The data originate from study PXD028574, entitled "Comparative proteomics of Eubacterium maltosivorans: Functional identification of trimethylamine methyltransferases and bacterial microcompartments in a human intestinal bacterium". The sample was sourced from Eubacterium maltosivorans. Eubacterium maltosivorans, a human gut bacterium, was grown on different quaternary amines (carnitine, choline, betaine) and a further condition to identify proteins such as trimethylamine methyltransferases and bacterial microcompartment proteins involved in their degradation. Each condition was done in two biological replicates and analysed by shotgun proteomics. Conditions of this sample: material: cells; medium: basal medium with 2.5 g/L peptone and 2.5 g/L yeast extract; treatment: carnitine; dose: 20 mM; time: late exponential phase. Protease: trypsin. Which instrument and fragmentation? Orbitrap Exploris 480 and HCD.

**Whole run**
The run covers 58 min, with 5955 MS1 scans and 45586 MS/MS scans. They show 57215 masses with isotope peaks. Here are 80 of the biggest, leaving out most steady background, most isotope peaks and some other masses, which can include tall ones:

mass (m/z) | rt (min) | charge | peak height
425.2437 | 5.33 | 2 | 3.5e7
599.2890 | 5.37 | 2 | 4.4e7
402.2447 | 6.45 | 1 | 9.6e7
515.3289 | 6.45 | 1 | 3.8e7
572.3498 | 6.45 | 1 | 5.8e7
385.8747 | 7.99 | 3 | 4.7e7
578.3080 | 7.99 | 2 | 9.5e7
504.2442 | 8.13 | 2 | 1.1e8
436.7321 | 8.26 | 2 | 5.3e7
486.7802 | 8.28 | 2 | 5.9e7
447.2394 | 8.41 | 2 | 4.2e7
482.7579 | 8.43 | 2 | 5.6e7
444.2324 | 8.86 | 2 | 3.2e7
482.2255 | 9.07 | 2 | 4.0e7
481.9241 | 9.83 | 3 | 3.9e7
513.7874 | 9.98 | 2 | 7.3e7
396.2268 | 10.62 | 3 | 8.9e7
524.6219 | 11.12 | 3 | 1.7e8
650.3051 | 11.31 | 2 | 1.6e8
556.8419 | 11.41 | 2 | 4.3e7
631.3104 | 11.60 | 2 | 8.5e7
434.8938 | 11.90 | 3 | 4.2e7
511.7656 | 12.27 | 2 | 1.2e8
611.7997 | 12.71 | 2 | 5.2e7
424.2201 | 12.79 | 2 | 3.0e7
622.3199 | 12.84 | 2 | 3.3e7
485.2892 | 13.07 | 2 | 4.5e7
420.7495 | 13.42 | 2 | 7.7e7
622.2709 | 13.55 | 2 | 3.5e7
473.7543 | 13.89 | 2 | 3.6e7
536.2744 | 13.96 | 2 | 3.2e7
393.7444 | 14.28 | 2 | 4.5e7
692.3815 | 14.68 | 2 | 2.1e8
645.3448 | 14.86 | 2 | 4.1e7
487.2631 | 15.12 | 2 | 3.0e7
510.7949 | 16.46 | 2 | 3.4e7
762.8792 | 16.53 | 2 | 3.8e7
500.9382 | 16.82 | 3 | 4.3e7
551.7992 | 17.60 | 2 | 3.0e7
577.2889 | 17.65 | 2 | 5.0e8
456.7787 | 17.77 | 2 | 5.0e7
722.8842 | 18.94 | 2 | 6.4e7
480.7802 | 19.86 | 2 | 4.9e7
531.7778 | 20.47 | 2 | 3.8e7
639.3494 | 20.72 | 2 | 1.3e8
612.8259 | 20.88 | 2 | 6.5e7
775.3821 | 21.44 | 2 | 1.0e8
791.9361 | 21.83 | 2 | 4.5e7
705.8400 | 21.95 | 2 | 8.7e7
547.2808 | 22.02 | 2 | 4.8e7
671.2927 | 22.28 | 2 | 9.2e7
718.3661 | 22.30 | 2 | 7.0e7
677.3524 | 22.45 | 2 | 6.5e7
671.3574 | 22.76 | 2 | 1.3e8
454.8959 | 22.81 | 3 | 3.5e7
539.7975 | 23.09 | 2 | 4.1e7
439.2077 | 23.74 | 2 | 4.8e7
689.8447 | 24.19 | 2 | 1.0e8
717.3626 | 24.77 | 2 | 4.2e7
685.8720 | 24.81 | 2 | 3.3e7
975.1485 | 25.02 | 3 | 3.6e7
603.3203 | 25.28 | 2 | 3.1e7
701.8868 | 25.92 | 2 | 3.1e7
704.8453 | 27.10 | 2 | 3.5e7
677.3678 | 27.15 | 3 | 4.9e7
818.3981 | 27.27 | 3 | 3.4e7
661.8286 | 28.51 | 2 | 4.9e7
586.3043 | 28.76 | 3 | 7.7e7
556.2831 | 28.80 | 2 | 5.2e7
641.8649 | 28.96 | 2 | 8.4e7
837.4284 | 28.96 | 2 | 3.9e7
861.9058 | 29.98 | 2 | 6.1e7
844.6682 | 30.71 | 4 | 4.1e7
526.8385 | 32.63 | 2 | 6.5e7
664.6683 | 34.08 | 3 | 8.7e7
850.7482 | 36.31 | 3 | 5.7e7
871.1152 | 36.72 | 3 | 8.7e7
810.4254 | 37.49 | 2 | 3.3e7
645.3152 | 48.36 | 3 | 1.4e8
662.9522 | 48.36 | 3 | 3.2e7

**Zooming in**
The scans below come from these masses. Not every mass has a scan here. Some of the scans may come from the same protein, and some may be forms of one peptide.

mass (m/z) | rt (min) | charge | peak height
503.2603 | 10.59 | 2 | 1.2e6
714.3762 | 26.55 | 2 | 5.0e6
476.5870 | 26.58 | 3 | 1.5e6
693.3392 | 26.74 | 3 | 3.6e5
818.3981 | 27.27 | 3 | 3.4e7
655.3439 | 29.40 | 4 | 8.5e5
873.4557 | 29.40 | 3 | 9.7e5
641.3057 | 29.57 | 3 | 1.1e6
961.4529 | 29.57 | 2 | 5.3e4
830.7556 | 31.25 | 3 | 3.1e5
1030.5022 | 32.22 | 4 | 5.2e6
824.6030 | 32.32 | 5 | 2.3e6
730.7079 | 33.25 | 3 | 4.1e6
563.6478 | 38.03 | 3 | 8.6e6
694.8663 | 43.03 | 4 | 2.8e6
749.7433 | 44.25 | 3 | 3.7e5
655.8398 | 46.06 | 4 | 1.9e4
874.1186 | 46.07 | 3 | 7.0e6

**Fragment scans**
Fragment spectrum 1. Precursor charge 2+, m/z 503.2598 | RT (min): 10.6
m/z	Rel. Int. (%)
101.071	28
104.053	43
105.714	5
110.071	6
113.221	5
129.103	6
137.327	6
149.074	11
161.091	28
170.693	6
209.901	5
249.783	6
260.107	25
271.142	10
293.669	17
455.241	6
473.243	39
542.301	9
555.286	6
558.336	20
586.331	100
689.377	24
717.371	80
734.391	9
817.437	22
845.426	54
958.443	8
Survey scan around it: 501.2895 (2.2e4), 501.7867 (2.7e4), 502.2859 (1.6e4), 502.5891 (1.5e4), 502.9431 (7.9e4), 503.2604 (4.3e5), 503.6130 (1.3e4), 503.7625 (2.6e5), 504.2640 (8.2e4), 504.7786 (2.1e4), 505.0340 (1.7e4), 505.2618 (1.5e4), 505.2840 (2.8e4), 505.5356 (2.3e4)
Sequences that fit:
1. RTNTIMQAA (prob. 0.98)
Protein: Pyruvate:ferredoxin oxidoreductase (nifJ, A0A4P9C5U9)
Ions assigned:
101.071,immonium Q
104.053,immonium M
161.091,y(2)
260.107,internal MQ
271.142,y(3)-H2O
293.669,b(5)++
455.241,b(4)-H2O
473.243,b(4)
558.336,a(5)
586.331,b(5)
689.377,a(6)
717.371,b(6)
817.437,a(7)
845.426,b(7)

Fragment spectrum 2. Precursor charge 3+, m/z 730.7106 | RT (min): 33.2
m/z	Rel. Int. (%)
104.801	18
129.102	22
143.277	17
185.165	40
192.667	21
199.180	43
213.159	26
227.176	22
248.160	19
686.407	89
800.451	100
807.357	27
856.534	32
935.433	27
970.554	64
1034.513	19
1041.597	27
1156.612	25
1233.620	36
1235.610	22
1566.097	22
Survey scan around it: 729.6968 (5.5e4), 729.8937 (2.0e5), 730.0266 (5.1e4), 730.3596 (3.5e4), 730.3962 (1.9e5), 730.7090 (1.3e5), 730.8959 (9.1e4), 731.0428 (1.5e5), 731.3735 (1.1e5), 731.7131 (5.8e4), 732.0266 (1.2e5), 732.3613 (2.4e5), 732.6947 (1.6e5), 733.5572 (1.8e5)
Sequences that fit:
1. IVNMNYEAVDAGINPDILTK (prob. 0.90)
Protein: Pyruvate:ferredoxin oxidoreductase (nifJ, A0A4P9C5U9)
Ions assigned:
129.102,y(1)-H2O
185.165,a(2)
199.180,internal IL-CO
213.159,b(2)
227.176,internal IL
248.160,y(2)
686.407,y(6)
800.451,y(7)
935.433,b(8)
970.554,y(9)
1041.597,y(10)
1156.612,y(11)

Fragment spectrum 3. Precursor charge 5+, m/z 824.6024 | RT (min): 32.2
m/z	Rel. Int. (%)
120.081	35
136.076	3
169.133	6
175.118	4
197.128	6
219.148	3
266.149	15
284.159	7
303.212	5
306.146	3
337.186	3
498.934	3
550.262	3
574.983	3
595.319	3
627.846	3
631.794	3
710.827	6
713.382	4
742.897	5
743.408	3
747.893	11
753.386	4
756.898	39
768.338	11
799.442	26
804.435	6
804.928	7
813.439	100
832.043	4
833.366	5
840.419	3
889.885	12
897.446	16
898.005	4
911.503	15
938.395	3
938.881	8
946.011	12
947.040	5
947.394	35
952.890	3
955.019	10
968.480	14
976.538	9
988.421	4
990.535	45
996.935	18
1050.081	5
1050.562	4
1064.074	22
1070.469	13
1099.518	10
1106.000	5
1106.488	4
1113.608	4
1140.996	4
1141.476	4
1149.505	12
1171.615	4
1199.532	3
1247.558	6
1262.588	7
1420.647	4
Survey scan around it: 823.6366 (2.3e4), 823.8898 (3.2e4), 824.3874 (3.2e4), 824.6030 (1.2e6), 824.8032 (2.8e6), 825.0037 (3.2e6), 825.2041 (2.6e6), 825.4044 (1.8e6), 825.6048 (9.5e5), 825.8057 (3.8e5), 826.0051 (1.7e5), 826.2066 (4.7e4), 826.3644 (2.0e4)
Sequences that fit:
1. EILRPVNRFEGNSIPVSAFVDNEDGTYMAGSSAYEKR (prob. 0.99)
Protein: Pyruvate:ferredoxin oxidoreductase (nifJ, A0A4P9C5U9)
Ions assigned:
120.081,immonium F
136.076,immonium Y
169.133,internal PV-CO
175.118,y(1)
197.128,internal PV
266.149,internal PVS-H2O
284.159,internal PVS
303.212,y(2)
306.146,internal SAF
550.262,y(10)++
574.983,b(15)+++
595.319,y(4)
627.846,b(10)++
631.794,y(11)++
710.827,y(13)++
713.382,b(12)++
747.893,b(13)-H2O++
753.386,y(6)
756.898,b(13)++
768.338,y(14)++
804.435,b(14)-H2O++
804.928,b(14)-NH3++
813.439,b(14)++
832.043,y(23)+++
840.419,y(7)
889.885,y(16)++
897.446,y(8)
911.503,b(16)++
938.395,y(17)-H2O++
938.881,y(17)-NH3++
946.011,b(17)-H2O++
947.394,y(17)++
955.019,b(17)++
968.480,y(9)
988.421,y(18)-NH3++
990.535,b(18)++
996.935,y(18)++
1064.074,b(19)++
1070.469,y(19)++
1099.518,y(10)
1106.000,y(20)++
1113.608,b(20)++
1140.996,y(21)-NH3++
1149.505,y(21)++
1247.558,y(23)++
1262.588,y(11)
1420.647,y(13)

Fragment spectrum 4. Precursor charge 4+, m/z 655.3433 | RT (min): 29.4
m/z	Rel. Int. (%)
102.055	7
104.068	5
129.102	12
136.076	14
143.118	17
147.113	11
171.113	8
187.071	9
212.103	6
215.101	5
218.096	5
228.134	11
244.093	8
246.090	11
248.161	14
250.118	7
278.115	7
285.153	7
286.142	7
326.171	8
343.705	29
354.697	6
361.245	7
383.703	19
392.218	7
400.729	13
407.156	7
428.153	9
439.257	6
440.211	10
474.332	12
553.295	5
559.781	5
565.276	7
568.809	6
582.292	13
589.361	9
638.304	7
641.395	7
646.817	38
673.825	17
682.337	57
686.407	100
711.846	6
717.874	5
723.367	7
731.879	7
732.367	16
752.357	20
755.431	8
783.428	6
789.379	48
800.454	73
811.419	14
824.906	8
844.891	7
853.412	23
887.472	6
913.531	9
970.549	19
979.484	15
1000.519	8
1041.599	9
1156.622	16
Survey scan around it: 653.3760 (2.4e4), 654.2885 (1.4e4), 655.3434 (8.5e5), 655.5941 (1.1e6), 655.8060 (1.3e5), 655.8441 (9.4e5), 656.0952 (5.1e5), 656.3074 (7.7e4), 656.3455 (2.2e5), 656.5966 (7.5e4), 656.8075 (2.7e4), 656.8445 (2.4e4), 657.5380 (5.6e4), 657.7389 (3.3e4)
Compared with scan 2, the neutral mass is about 428.23 Da heavier. Recurring here: that scan's y(2), y(6), y(7), y(9), y(10) and y(11). Shifted by that mass: scan 2's b(2) to 641.395 (b(6) here).
Sequences that fit:
1. KGDKIVNMNYEAVDAGINPDILTK (prob. 0.99)
Protein: Pyruvate:ferredoxin oxidoreductase (nifJ, A0A4P9C5U9)
Ions assigned:
102.055,immonium E
129.102,y(1)-H2O
136.076,immonium Y
143.118,internal AV-CO
147.113,y(1)
171.113,internal AV
187.071,internal DA
212.103,internal NP
215.101,internal VD
218.096,internal NM-CO
228.134,internal IN
244.093,internal DAG
246.090,internal NM
248.161,y(2)
250.118,internal NY-CO
278.115,internal NY
285.153,internal GIN
286.142,internal AVD
326.171,internal PDI
343.705,y(6)++
361.245,y(3)
392.218,y(7)-NH3++
400.729,y(7)++
407.156,internal NYE
439.257,internal PDIL
440.211,internal INPD
474.332,y(4)
582.292,b(10)++
589.361,y(5)
638.304,b(11)-NH3++
641.395,b(6)
646.817,b(11)++
673.825,b(12)-NH3++
682.337,b(12)++
686.407,y(6)
723.367,b(13)-NH3++
731.879,b(13)++
755.431,b(7)
783.428,y(7)-NH3
789.379,b(14)++
800.454,y(7)
824.906,b(15)++
844.891,b(16)-NH3++
853.412,b(16)++
913.531,y(8)
970.549,y(9)
1000.519,b(9)
1041.599,y(10)
1156.622,y(11)

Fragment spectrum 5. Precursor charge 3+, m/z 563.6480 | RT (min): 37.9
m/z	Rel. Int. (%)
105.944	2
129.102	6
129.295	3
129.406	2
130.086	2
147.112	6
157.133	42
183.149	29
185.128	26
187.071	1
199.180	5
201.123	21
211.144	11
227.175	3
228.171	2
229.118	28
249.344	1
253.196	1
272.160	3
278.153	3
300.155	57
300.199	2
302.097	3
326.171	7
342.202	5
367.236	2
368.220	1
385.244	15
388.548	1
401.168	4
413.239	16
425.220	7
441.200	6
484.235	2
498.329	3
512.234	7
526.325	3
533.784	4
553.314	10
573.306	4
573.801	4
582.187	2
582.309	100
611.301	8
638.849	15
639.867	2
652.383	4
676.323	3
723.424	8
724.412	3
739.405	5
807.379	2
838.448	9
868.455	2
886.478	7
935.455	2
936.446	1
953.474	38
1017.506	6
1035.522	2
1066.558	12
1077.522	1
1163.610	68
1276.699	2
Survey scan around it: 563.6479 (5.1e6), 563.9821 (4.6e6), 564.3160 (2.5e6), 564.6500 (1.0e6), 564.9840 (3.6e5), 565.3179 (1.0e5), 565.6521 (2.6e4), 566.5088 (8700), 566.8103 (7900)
Sequences that fit:
1. LADIIPIDDAVKFMK (prob. 0.99)
Protein: Pyruvate:ferredoxin oxidoreductase (nifJ, A0A4P9C5U9)
Ions assigned:
129.102,y(1)-H2O
130.086,y(1)-NH3
147.112,y(1)
157.133,a(2)
183.149,internal IP-CO
185.128,b(2)
187.071,internal AD
199.180,internal II-CO
201.123,internal DI-CO
211.144,internal IP
227.175,internal II
228.171,internal VK
229.118,internal DI
272.160,a(3)
278.153,y(2)
300.155,b(3)
302.097,internal DDA
326.171,internal PID
342.202,internal DII
385.244,a(4)
401.168,internal DDAV
413.239,b(4)
425.220,y(3)
441.200,internal PIDD
498.329,a(5)
512.234,internal PIDDA
526.325,b(5)
533.784,y(9)++
553.314,y(4)
573.306,y(10)-H2O++
573.801,y(10)-NH3++
582.309,y(10)++
611.301,internal PIDDAV
638.849,y(11)++
652.383,y(5)
723.424,y(6)
838.448,y(7)
935.455,y(8)-H2O
936.446,y(8)-NH3
953.474,y(8)
1066.558,y(9)
1163.610,y(10)
1276.699,y(11)

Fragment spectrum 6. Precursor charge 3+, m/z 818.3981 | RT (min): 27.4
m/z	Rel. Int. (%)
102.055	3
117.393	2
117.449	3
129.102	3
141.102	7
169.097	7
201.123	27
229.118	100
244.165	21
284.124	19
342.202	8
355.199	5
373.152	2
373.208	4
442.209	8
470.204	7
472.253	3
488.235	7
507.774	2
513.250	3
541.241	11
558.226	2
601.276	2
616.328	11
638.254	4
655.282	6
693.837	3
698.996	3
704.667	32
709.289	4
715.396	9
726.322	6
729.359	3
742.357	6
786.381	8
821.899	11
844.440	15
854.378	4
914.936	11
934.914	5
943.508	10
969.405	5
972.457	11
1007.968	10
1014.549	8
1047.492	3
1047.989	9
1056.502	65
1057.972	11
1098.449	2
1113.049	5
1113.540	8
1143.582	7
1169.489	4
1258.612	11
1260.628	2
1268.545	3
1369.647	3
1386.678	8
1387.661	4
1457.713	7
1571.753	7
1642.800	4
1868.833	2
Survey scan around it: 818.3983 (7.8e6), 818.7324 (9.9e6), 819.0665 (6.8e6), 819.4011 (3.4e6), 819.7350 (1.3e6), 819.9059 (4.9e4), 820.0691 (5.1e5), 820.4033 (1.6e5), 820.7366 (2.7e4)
Sequences that fit:
1. VEIPADWANAQDEAVEVKDEPK (prob. 0.99)
Protein: Pyruvate:ferredoxin oxidoreductase (nifJ, A0A4P9C5U9)
Ions assigned:
102.055,immonium E
129.102,y(1)-H2O
141.102,internal PA-CO
169.097,internal PA
201.123,a(2)
229.118,b(2)
244.165,y(2)
284.124,internal PAD
342.202,b(3)
355.199,y(3)-H2O
373.152,internal ADW
373.208,y(3)
470.204,internal PADW
472.253,y(8)++
488.235,y(4)
507.774,y(9)++
541.241,internal PADWA
616.328,y(5)
655.282,internal PADWAN
693.837,y(12)++
704.667,y(19)+++
715.396,y(6)
729.359,y(13)++
742.357,y(20)+++
786.381,y(14)++
821.899,y(15)++
844.440,y(7)
914.936,y(16)++
943.508,y(8)
972.457,y(17)++
1007.968,y(18)++
1014.549,y(9)
1047.492,y(19)-H2O++
1047.989,y(19)-NH3++
1056.502,y(19)++
1113.049,y(20)++
1143.582,y(10)
1258.612,y(11)
1369.647,y(12)-NH3
1386.678,y(12)
1457.713,y(13)
1571.753,y(14)
1642.800,y(15)

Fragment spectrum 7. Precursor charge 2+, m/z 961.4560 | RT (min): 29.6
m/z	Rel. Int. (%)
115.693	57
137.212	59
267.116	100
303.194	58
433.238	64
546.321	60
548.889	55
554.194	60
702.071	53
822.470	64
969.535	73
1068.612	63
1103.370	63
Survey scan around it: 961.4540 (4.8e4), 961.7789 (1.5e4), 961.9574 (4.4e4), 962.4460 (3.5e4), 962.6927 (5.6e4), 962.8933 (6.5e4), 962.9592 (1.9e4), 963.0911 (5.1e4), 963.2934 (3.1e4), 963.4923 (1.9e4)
Sequences that fit:
1. YMAENDTQFYIINATK (prob. 0.90)
Protein: Pyruvate:ferredoxin oxidoreductase (nifJ, A0A4P9C5U9)
Ions assigned:
267.116,a(2)
433.238,y(4)
546.321,y(5)
822.470,y(7)
969.535,y(8)

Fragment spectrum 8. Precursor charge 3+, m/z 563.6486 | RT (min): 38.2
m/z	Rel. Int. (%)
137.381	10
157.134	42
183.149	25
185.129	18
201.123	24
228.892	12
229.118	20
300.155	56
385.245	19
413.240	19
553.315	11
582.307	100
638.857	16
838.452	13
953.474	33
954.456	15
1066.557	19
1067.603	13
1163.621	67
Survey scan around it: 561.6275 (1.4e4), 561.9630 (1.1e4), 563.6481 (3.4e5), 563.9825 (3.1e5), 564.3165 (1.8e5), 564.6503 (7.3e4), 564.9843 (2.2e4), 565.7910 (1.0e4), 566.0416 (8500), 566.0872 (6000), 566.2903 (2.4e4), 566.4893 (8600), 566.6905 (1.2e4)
The same precursor as scan 5 and at about the same time. Recurring here: that scan's b(4), y(4), y(7), y(8), y(9), y(10), y(10)++ and y(11)++.
Sequences that fit:
1. LADIIPIDDAVKFMK (prob. 0.99)
Protein: Pyruvate:ferredoxin oxidoreductase (nifJ, A0A4P9C5U9)
Ions assigned:
157.134,a(2)
185.129,b(2)
201.123,internal DI-CO
229.118,internal DI
300.155,b(3)
385.245,a(4)
413.240,b(4)
553.315,y(4)
582.307,y(10)++
638.857,y(11)++
838.452,y(7)
953.474,y(8)
1066.557,y(9)
1163.621,y(10)

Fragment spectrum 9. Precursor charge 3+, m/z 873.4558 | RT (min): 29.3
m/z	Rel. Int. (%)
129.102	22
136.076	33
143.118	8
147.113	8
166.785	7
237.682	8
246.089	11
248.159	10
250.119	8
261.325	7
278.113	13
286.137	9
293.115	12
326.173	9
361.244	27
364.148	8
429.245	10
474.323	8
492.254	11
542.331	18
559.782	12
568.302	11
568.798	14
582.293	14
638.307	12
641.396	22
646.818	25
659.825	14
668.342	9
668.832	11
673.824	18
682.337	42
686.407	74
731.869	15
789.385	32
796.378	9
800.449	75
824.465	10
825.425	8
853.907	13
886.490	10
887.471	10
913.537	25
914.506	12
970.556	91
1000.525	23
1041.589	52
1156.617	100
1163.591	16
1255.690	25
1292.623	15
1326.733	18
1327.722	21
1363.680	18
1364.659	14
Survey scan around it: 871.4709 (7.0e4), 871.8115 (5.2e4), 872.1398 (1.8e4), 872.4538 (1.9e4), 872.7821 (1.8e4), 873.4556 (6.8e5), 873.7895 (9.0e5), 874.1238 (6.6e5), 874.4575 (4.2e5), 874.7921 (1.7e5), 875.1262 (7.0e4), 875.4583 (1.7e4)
Same neutral mass as scan 4, at another charge and at about the same time. Recurring here: scan 4's y(3), y(4), y(6), y(7), y(8), y(9), y(10) and y(11).
Sequences that fit:
1. KGDKIVNMNYEAVDAGINPDILTK (prob. 0.99)
Protein: Pyruvate:ferredoxin oxidoreductase (nifJ, A0A4P9C5U9)
Ions assigned:
129.102,y(1)-H2O
136.076,immonium Y
147.113,y(1)
246.089,internal NM
248.159,y(2)
250.119,internal NY-CO
278.113,internal NY
293.115,internal YE
326.173,internal PDI
361.244,y(3)
364.148,internal YEA
429.245,b(4)
474.323,y(4)
492.254,b(9)-NH3++
542.331,b(5)
582.293,b(10)++
638.307,b(11)-NH3++
641.396,b(6)
646.818,b(11)++
673.824,b(12)-NH3++
682.337,b(12)++
686.407,y(6)
731.869,b(13)++
789.385,b(14)++
800.449,y(7)
886.490,b(8)
913.537,y(8)
970.556,y(9)
1000.525,b(9)
1041.589,y(10)
1156.617,y(11)
1163.591,b(10)
1255.690,y(12)
1292.623,b(11)
1326.733,y(13)
1363.680,b(12)

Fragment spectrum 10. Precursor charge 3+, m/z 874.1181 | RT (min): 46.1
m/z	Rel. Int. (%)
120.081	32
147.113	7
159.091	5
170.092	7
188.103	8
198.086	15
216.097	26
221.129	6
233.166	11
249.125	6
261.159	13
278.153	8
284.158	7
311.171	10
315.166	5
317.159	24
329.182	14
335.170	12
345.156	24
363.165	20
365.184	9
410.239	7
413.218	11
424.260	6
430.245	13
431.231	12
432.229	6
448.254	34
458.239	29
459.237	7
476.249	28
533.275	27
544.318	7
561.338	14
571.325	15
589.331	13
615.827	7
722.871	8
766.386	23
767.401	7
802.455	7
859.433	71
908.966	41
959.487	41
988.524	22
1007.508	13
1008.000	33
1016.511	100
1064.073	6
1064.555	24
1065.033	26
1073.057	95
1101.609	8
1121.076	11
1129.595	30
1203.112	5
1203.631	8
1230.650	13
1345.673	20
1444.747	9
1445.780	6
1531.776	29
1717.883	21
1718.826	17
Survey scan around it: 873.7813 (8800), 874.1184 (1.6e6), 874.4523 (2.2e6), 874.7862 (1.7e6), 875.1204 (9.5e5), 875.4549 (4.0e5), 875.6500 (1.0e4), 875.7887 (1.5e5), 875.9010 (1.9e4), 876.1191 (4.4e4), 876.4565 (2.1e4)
Sequences that fit:
1. GGTFLLNTVWSVDELGERLPASMK (prob. 0.99)
Protein: Pyruvate:ferredoxin oxidoreductase (nifJ, A0A4P9C5U9)
Ions assigned:
120.081,immonium F
147.113,y(1)
159.091,immonium W
188.103,a(3)
198.086,b(3)-H2O
216.097,b(3)
221.129,internal TF-CO
233.166,internal FL-CO
249.125,internal TF
261.159,internal FL
278.153,y(2)
311.171,internal LNT-H2O
315.166,y(6)-NH3++
329.182,internal LNT
335.170,a(4)
345.156,b(4)-H2O
363.165,b(4)
365.184,y(3)
448.254,a(5)
458.239,b(5)-H2O
476.249,b(5)
533.275,y(5)
561.338,a(6)
571.325,b(6)-H2O
589.331,b(6)
615.827,y(11)++
722.871,y(13)++
766.386,y(14)++
802.455,y(7)
859.433,y(15)++
908.966,y(16)++
959.487,y(17)++
988.524,y(9)
1007.508,y(18)-H2O++
1008.000,y(18)-NH3++
1016.511,y(18)++
1073.057,y(19)++
1101.609,y(10)
1121.076,y(20)-NH3++
1129.595,y(20)++
1203.112,y(21)++
1230.650,y(11)
1345.673,y(12)
1444.747,y(13)
1531.776,y(14)

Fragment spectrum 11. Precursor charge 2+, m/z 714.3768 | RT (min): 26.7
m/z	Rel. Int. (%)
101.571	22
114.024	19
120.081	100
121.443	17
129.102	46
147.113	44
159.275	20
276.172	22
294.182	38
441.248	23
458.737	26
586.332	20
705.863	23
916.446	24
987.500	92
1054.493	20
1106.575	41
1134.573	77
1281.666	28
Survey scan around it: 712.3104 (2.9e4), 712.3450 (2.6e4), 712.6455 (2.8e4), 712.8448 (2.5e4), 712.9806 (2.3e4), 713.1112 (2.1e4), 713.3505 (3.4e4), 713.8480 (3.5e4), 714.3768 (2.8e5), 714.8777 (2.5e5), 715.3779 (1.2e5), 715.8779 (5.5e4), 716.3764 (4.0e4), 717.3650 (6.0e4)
Sequences that fit:
1. RTNTIMQAAFFK (prob. 0.90)
Protein: Pyruvate:ferredoxin oxidoreductase (nifJ, A0A4P9C5U9)
Ions assigned:
120.081,immonium F
129.102,y(1)-H2O
147.113,y(1)
276.172,y(2)-H2O
294.182,y(2)
441.248,y(3)
458.737,b(8)++
586.332,b(5)
705.863,parent-NH3++
987.500,b(9)
1106.575,a(10)
1134.573,b(10)

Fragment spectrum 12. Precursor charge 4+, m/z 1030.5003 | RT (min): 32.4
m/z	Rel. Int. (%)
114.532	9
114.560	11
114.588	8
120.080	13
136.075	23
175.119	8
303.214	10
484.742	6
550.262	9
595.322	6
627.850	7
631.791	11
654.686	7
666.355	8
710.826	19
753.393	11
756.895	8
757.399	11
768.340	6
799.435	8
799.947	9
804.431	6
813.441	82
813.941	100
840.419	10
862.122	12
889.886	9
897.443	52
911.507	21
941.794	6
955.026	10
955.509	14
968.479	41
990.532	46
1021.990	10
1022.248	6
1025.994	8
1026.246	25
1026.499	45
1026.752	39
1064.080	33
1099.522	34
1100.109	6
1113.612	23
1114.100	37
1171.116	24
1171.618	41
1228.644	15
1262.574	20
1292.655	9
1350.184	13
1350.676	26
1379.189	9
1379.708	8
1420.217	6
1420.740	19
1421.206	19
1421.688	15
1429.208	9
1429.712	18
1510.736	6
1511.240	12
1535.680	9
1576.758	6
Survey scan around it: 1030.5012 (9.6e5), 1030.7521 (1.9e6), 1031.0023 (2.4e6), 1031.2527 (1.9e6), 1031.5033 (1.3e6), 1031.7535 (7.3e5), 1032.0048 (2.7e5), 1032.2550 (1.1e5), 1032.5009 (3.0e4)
Same neutral mass as scan 3, in a different charge state and at about the same time. Shared peaks include scan 3's y(9), y(10), y(10)++, y(11), y(11)++, y(13)++, y(14)++ and y(16)++.
Sequences that fit:
1. EILRPVNRFEGNSIPVSAFVDNEDGTYMAGSSAYEKR (prob. 0.99)
Protein: Pyruvate:ferredoxin oxidoreductase (nifJ, A0A4P9C5U9)
Ions assigned:
120.080,immonium F
136.075,immonium Y
175.119,y(1)
303.214,y(2)
484.742,y(9)++
550.262,y(10)++
595.322,y(4)
627.850,b(10)++
631.791,y(11)++
666.355,y(5)
710.826,y(13)++
753.393,y(6)
756.895,b(13)++
757.399,b(13)++ iso1
768.340,y(14)++
804.431,b(14)-H2O++
813.441,b(14)++
813.941,b(14)++ iso1
840.419,y(7)
862.122,b(23)+++
889.886,y(16)++
897.443,y(8)
911.507,b(16)++
955.026,b(17)++
968.479,y(9)
990.532,b(18)++
1025.994,parent-H2O++++
1026.246,parent-NH3++++
1026.499,parent-NH3++++ iso1
1026.752,parent-NH3++++ iso2
1064.080,b(19)++
1099.522,y(10)
1113.612,b(20)++
1171.116,b(21)++
1171.618,b(21)++ iso1
1262.574,y(11)
1292.655,b(23)++
1350.184,b(24)++
1350.676,b(24)++ iso1
1420.217,b(26)-H2O++
1429.208,b(26)++
1429.712,b(26)++ iso1
1510.736,b(27)++
1511.240,b(27)++ iso1
1535.680,y(14)

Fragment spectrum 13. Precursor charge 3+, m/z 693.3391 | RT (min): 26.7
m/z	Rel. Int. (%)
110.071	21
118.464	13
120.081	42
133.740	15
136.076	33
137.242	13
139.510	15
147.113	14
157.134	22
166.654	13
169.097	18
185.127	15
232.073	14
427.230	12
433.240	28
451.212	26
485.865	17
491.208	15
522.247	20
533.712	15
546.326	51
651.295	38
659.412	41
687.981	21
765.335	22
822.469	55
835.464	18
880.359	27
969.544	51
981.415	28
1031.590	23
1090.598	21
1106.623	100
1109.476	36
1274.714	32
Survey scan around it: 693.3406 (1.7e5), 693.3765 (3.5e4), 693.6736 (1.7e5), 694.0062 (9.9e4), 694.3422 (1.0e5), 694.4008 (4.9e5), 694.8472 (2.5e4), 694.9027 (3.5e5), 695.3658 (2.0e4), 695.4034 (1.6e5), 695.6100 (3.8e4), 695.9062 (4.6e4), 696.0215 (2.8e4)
Compared with scan 7, this peptide measures about 156.10 Da heavier. The peaks in common include that scan's y(4), y(5), y(7) and y(8).
Sequences that fit:
1. RYMAENDTQFYIINATK (prob. 0.99)
Protein: Pyruvate:ferredoxin oxidoreductase (nifJ, A0A4P9C5U9)
Ions assigned:
120.081,immonium F
136.076,immonium Y
147.113,y(1)
433.240,y(4)
451.212,b(3)
491.208,b(8)++
522.247,b(4)
546.326,y(5)
651.295,b(5)
659.412,y(6)
765.335,b(6)
822.469,y(7)
880.359,b(7)
969.544,y(8)
981.415,b(8)
1109.476,b(9)

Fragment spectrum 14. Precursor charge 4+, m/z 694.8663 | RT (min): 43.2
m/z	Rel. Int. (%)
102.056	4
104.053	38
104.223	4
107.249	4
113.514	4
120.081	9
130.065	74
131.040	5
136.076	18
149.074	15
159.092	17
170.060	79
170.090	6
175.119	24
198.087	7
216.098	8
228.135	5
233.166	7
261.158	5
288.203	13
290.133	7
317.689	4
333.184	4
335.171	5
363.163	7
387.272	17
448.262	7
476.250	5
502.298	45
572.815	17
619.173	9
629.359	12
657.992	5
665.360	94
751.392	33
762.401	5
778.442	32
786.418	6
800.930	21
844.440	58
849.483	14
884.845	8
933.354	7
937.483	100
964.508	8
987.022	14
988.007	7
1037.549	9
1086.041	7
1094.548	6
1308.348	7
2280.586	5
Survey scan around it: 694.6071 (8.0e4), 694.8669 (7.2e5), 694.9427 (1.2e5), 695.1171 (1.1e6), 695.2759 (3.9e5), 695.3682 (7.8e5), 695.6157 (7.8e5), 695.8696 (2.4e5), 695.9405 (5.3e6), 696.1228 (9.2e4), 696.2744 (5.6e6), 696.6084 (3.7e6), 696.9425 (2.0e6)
Compared with scan 10, this peptide measures about 156.10 Da heavier. The peaks in common include scan 10's b(3), b(4) and b(5). Shifted by that mass, divided by the ion's charge: scan 10's y(13)++ to 800.930 (y(14)++ here), y(14)++ to 844.440 (y(15)++ here), y(15)++ to 937.483 (y(16)++ here), y(16)++ to 987.022 (y(17)++ here), y(17)++ to 1037.549 (y(18)++ here).
Sequences that fit:
1. GGTFLLNTVWSVDELGERLPASMKR (prob. 0.99)
Protein: Pyruvate:ferredoxin oxidoreductase (nifJ, A0A4P9C5U9)
Ions assigned:
102.056,immonium E
104.053,immonium M
120.081,immonium F
159.092,immonium W
175.119,y(1)
198.087,b(3)-H2O
216.098,b(3)
228.135,internal LN
233.166,internal FL-CO
261.158,internal FL
335.171,a(4)
363.163,b(4)
476.250,b(5)
572.815,y(10)++
629.359,y(11)++
751.392,y(13)++
786.418,b(8)-H2O
800.930,y(14)++
844.440,y(15)++
937.483,y(16)++
987.022,y(17)++
988.007,b(18)++
1037.549,y(18)++
1086.041,y(19)-NH3++
1094.548,y(19)++

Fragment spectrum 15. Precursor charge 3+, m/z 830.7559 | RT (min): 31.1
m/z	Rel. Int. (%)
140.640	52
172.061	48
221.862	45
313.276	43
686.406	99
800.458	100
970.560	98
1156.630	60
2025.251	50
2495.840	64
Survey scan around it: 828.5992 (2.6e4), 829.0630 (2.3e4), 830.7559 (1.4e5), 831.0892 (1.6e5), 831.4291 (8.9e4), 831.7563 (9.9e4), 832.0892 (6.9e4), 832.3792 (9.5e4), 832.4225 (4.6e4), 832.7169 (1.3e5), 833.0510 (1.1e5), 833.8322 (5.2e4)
Relative to scan 4, this peptide measures about 128.10 Da lighter. Recurring here: scan 4's y(6), y(7), y(9) and y(11).
Sequences that fit:
1. GDKIVNMNYEAVDAGINPDILTK (prob. 0.60)
Protein: Pyruvate:ferredoxin oxidoreductase (nifJ, A0A4P9C5U9), if the peptide is right
Ions assigned:
686.406,y(6)
800.458,y(7)
970.560,y(9)
1156.630,y(11)

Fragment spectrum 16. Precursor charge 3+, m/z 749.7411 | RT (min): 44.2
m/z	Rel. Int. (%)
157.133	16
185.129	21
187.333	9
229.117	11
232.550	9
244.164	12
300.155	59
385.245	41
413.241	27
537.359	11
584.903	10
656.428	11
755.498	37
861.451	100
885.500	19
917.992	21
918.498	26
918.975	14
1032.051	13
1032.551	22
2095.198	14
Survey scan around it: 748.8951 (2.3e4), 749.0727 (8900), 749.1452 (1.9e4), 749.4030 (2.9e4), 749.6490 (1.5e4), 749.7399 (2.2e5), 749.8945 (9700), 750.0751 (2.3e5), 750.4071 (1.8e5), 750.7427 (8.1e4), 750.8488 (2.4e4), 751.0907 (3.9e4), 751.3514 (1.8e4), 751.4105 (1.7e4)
Compared with scan 8, this peptide measures about 558.28 Da heavier. Recurring here: that scan's b(2), b(3) and b(4). Moved by the same mass, divided by the ion's charge: scan 8's y(10)++ to 861.451 (y(15)++ here), y(11)++ to 917.992 (y(16)++ here).
Sequences that fit:
1. LADIIPIDDAVKFMKEGIMK (prob. 0.60)
Protein: Pyruvate:ferredoxin oxidoreductase (nifJ, A0A4P9C5U9), if the peptide is right
Ions assigned:
157.133,a(2)
185.129,b(2)
229.117,internal DI
300.155,b(3)
385.245,a(4)
413.241,b(4)
861.451,y(15)++
917.992,y(16)++
918.498,y(16)++ iso1
1032.051,y(18)++
1032.551,y(18)++ iso1

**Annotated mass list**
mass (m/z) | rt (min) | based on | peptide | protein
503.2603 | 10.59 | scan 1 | RTNTIMQAA | nifJ
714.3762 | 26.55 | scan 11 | RTNTIMQAAFFK | nifJ
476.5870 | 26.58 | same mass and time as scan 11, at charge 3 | RTNTIMQAAFFK | nifJ
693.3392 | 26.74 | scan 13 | RYMAENDTQFYIINATK | nifJ
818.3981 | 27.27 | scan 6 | VEIPADWANAQDEAVEVKDEPK | nifJ
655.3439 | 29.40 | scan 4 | KGDKIVNMNYEAVDAGINPDILTK | nifJ
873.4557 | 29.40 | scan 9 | KGDKIVNMNYEAVDAGINPDILTK | nifJ
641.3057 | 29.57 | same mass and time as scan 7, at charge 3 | YMAENDTQFYIINATK | nifJ
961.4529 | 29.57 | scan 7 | YMAENDTQFYIINATK | nifJ
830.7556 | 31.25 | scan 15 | GDKIVNMNYEAVDAGINPDILTK (uncertain) | nifJ, if the peptide is right
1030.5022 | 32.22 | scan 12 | EILRPVNRFEGNSIPVSAFVDNEDGTYMAGSSAYEKR | nifJ
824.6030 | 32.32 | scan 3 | EILRPVNRFEGNSIPVSAFVDNEDGTYMAGSSAYEKR | nifJ
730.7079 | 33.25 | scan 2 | IVNMNYEAVDAGINPDILTK | nifJ
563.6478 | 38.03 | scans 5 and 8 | LADIIPIDDAVKFMK | nifJ
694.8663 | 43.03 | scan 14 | GGTFLLNTVWSVDELGERLPASMKR | nifJ
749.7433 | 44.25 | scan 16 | LADIIPIDDAVKFMKEGIMK (uncertain) | nifJ, if the peptide is right
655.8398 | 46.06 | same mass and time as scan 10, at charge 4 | GGTFLLNTVWSVDELGERLPASMK | nifJ
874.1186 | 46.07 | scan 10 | GGTFLLNTVWSVDELGERLPASMK | nifJ

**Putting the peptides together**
- Scans 1, 2, 3, 4, 5, 6, 7, 8, 9, 10, 11, 12, 13 and 14: 11 peptides of Pyruvate:ferredoxin oxidoreductase (nifJ, A0A4P9C5U9). These scans cover residues 506-546, 556-582, 592-637 and 641-677 of its 1178 residues. Scans 15 and 16 may belong here too.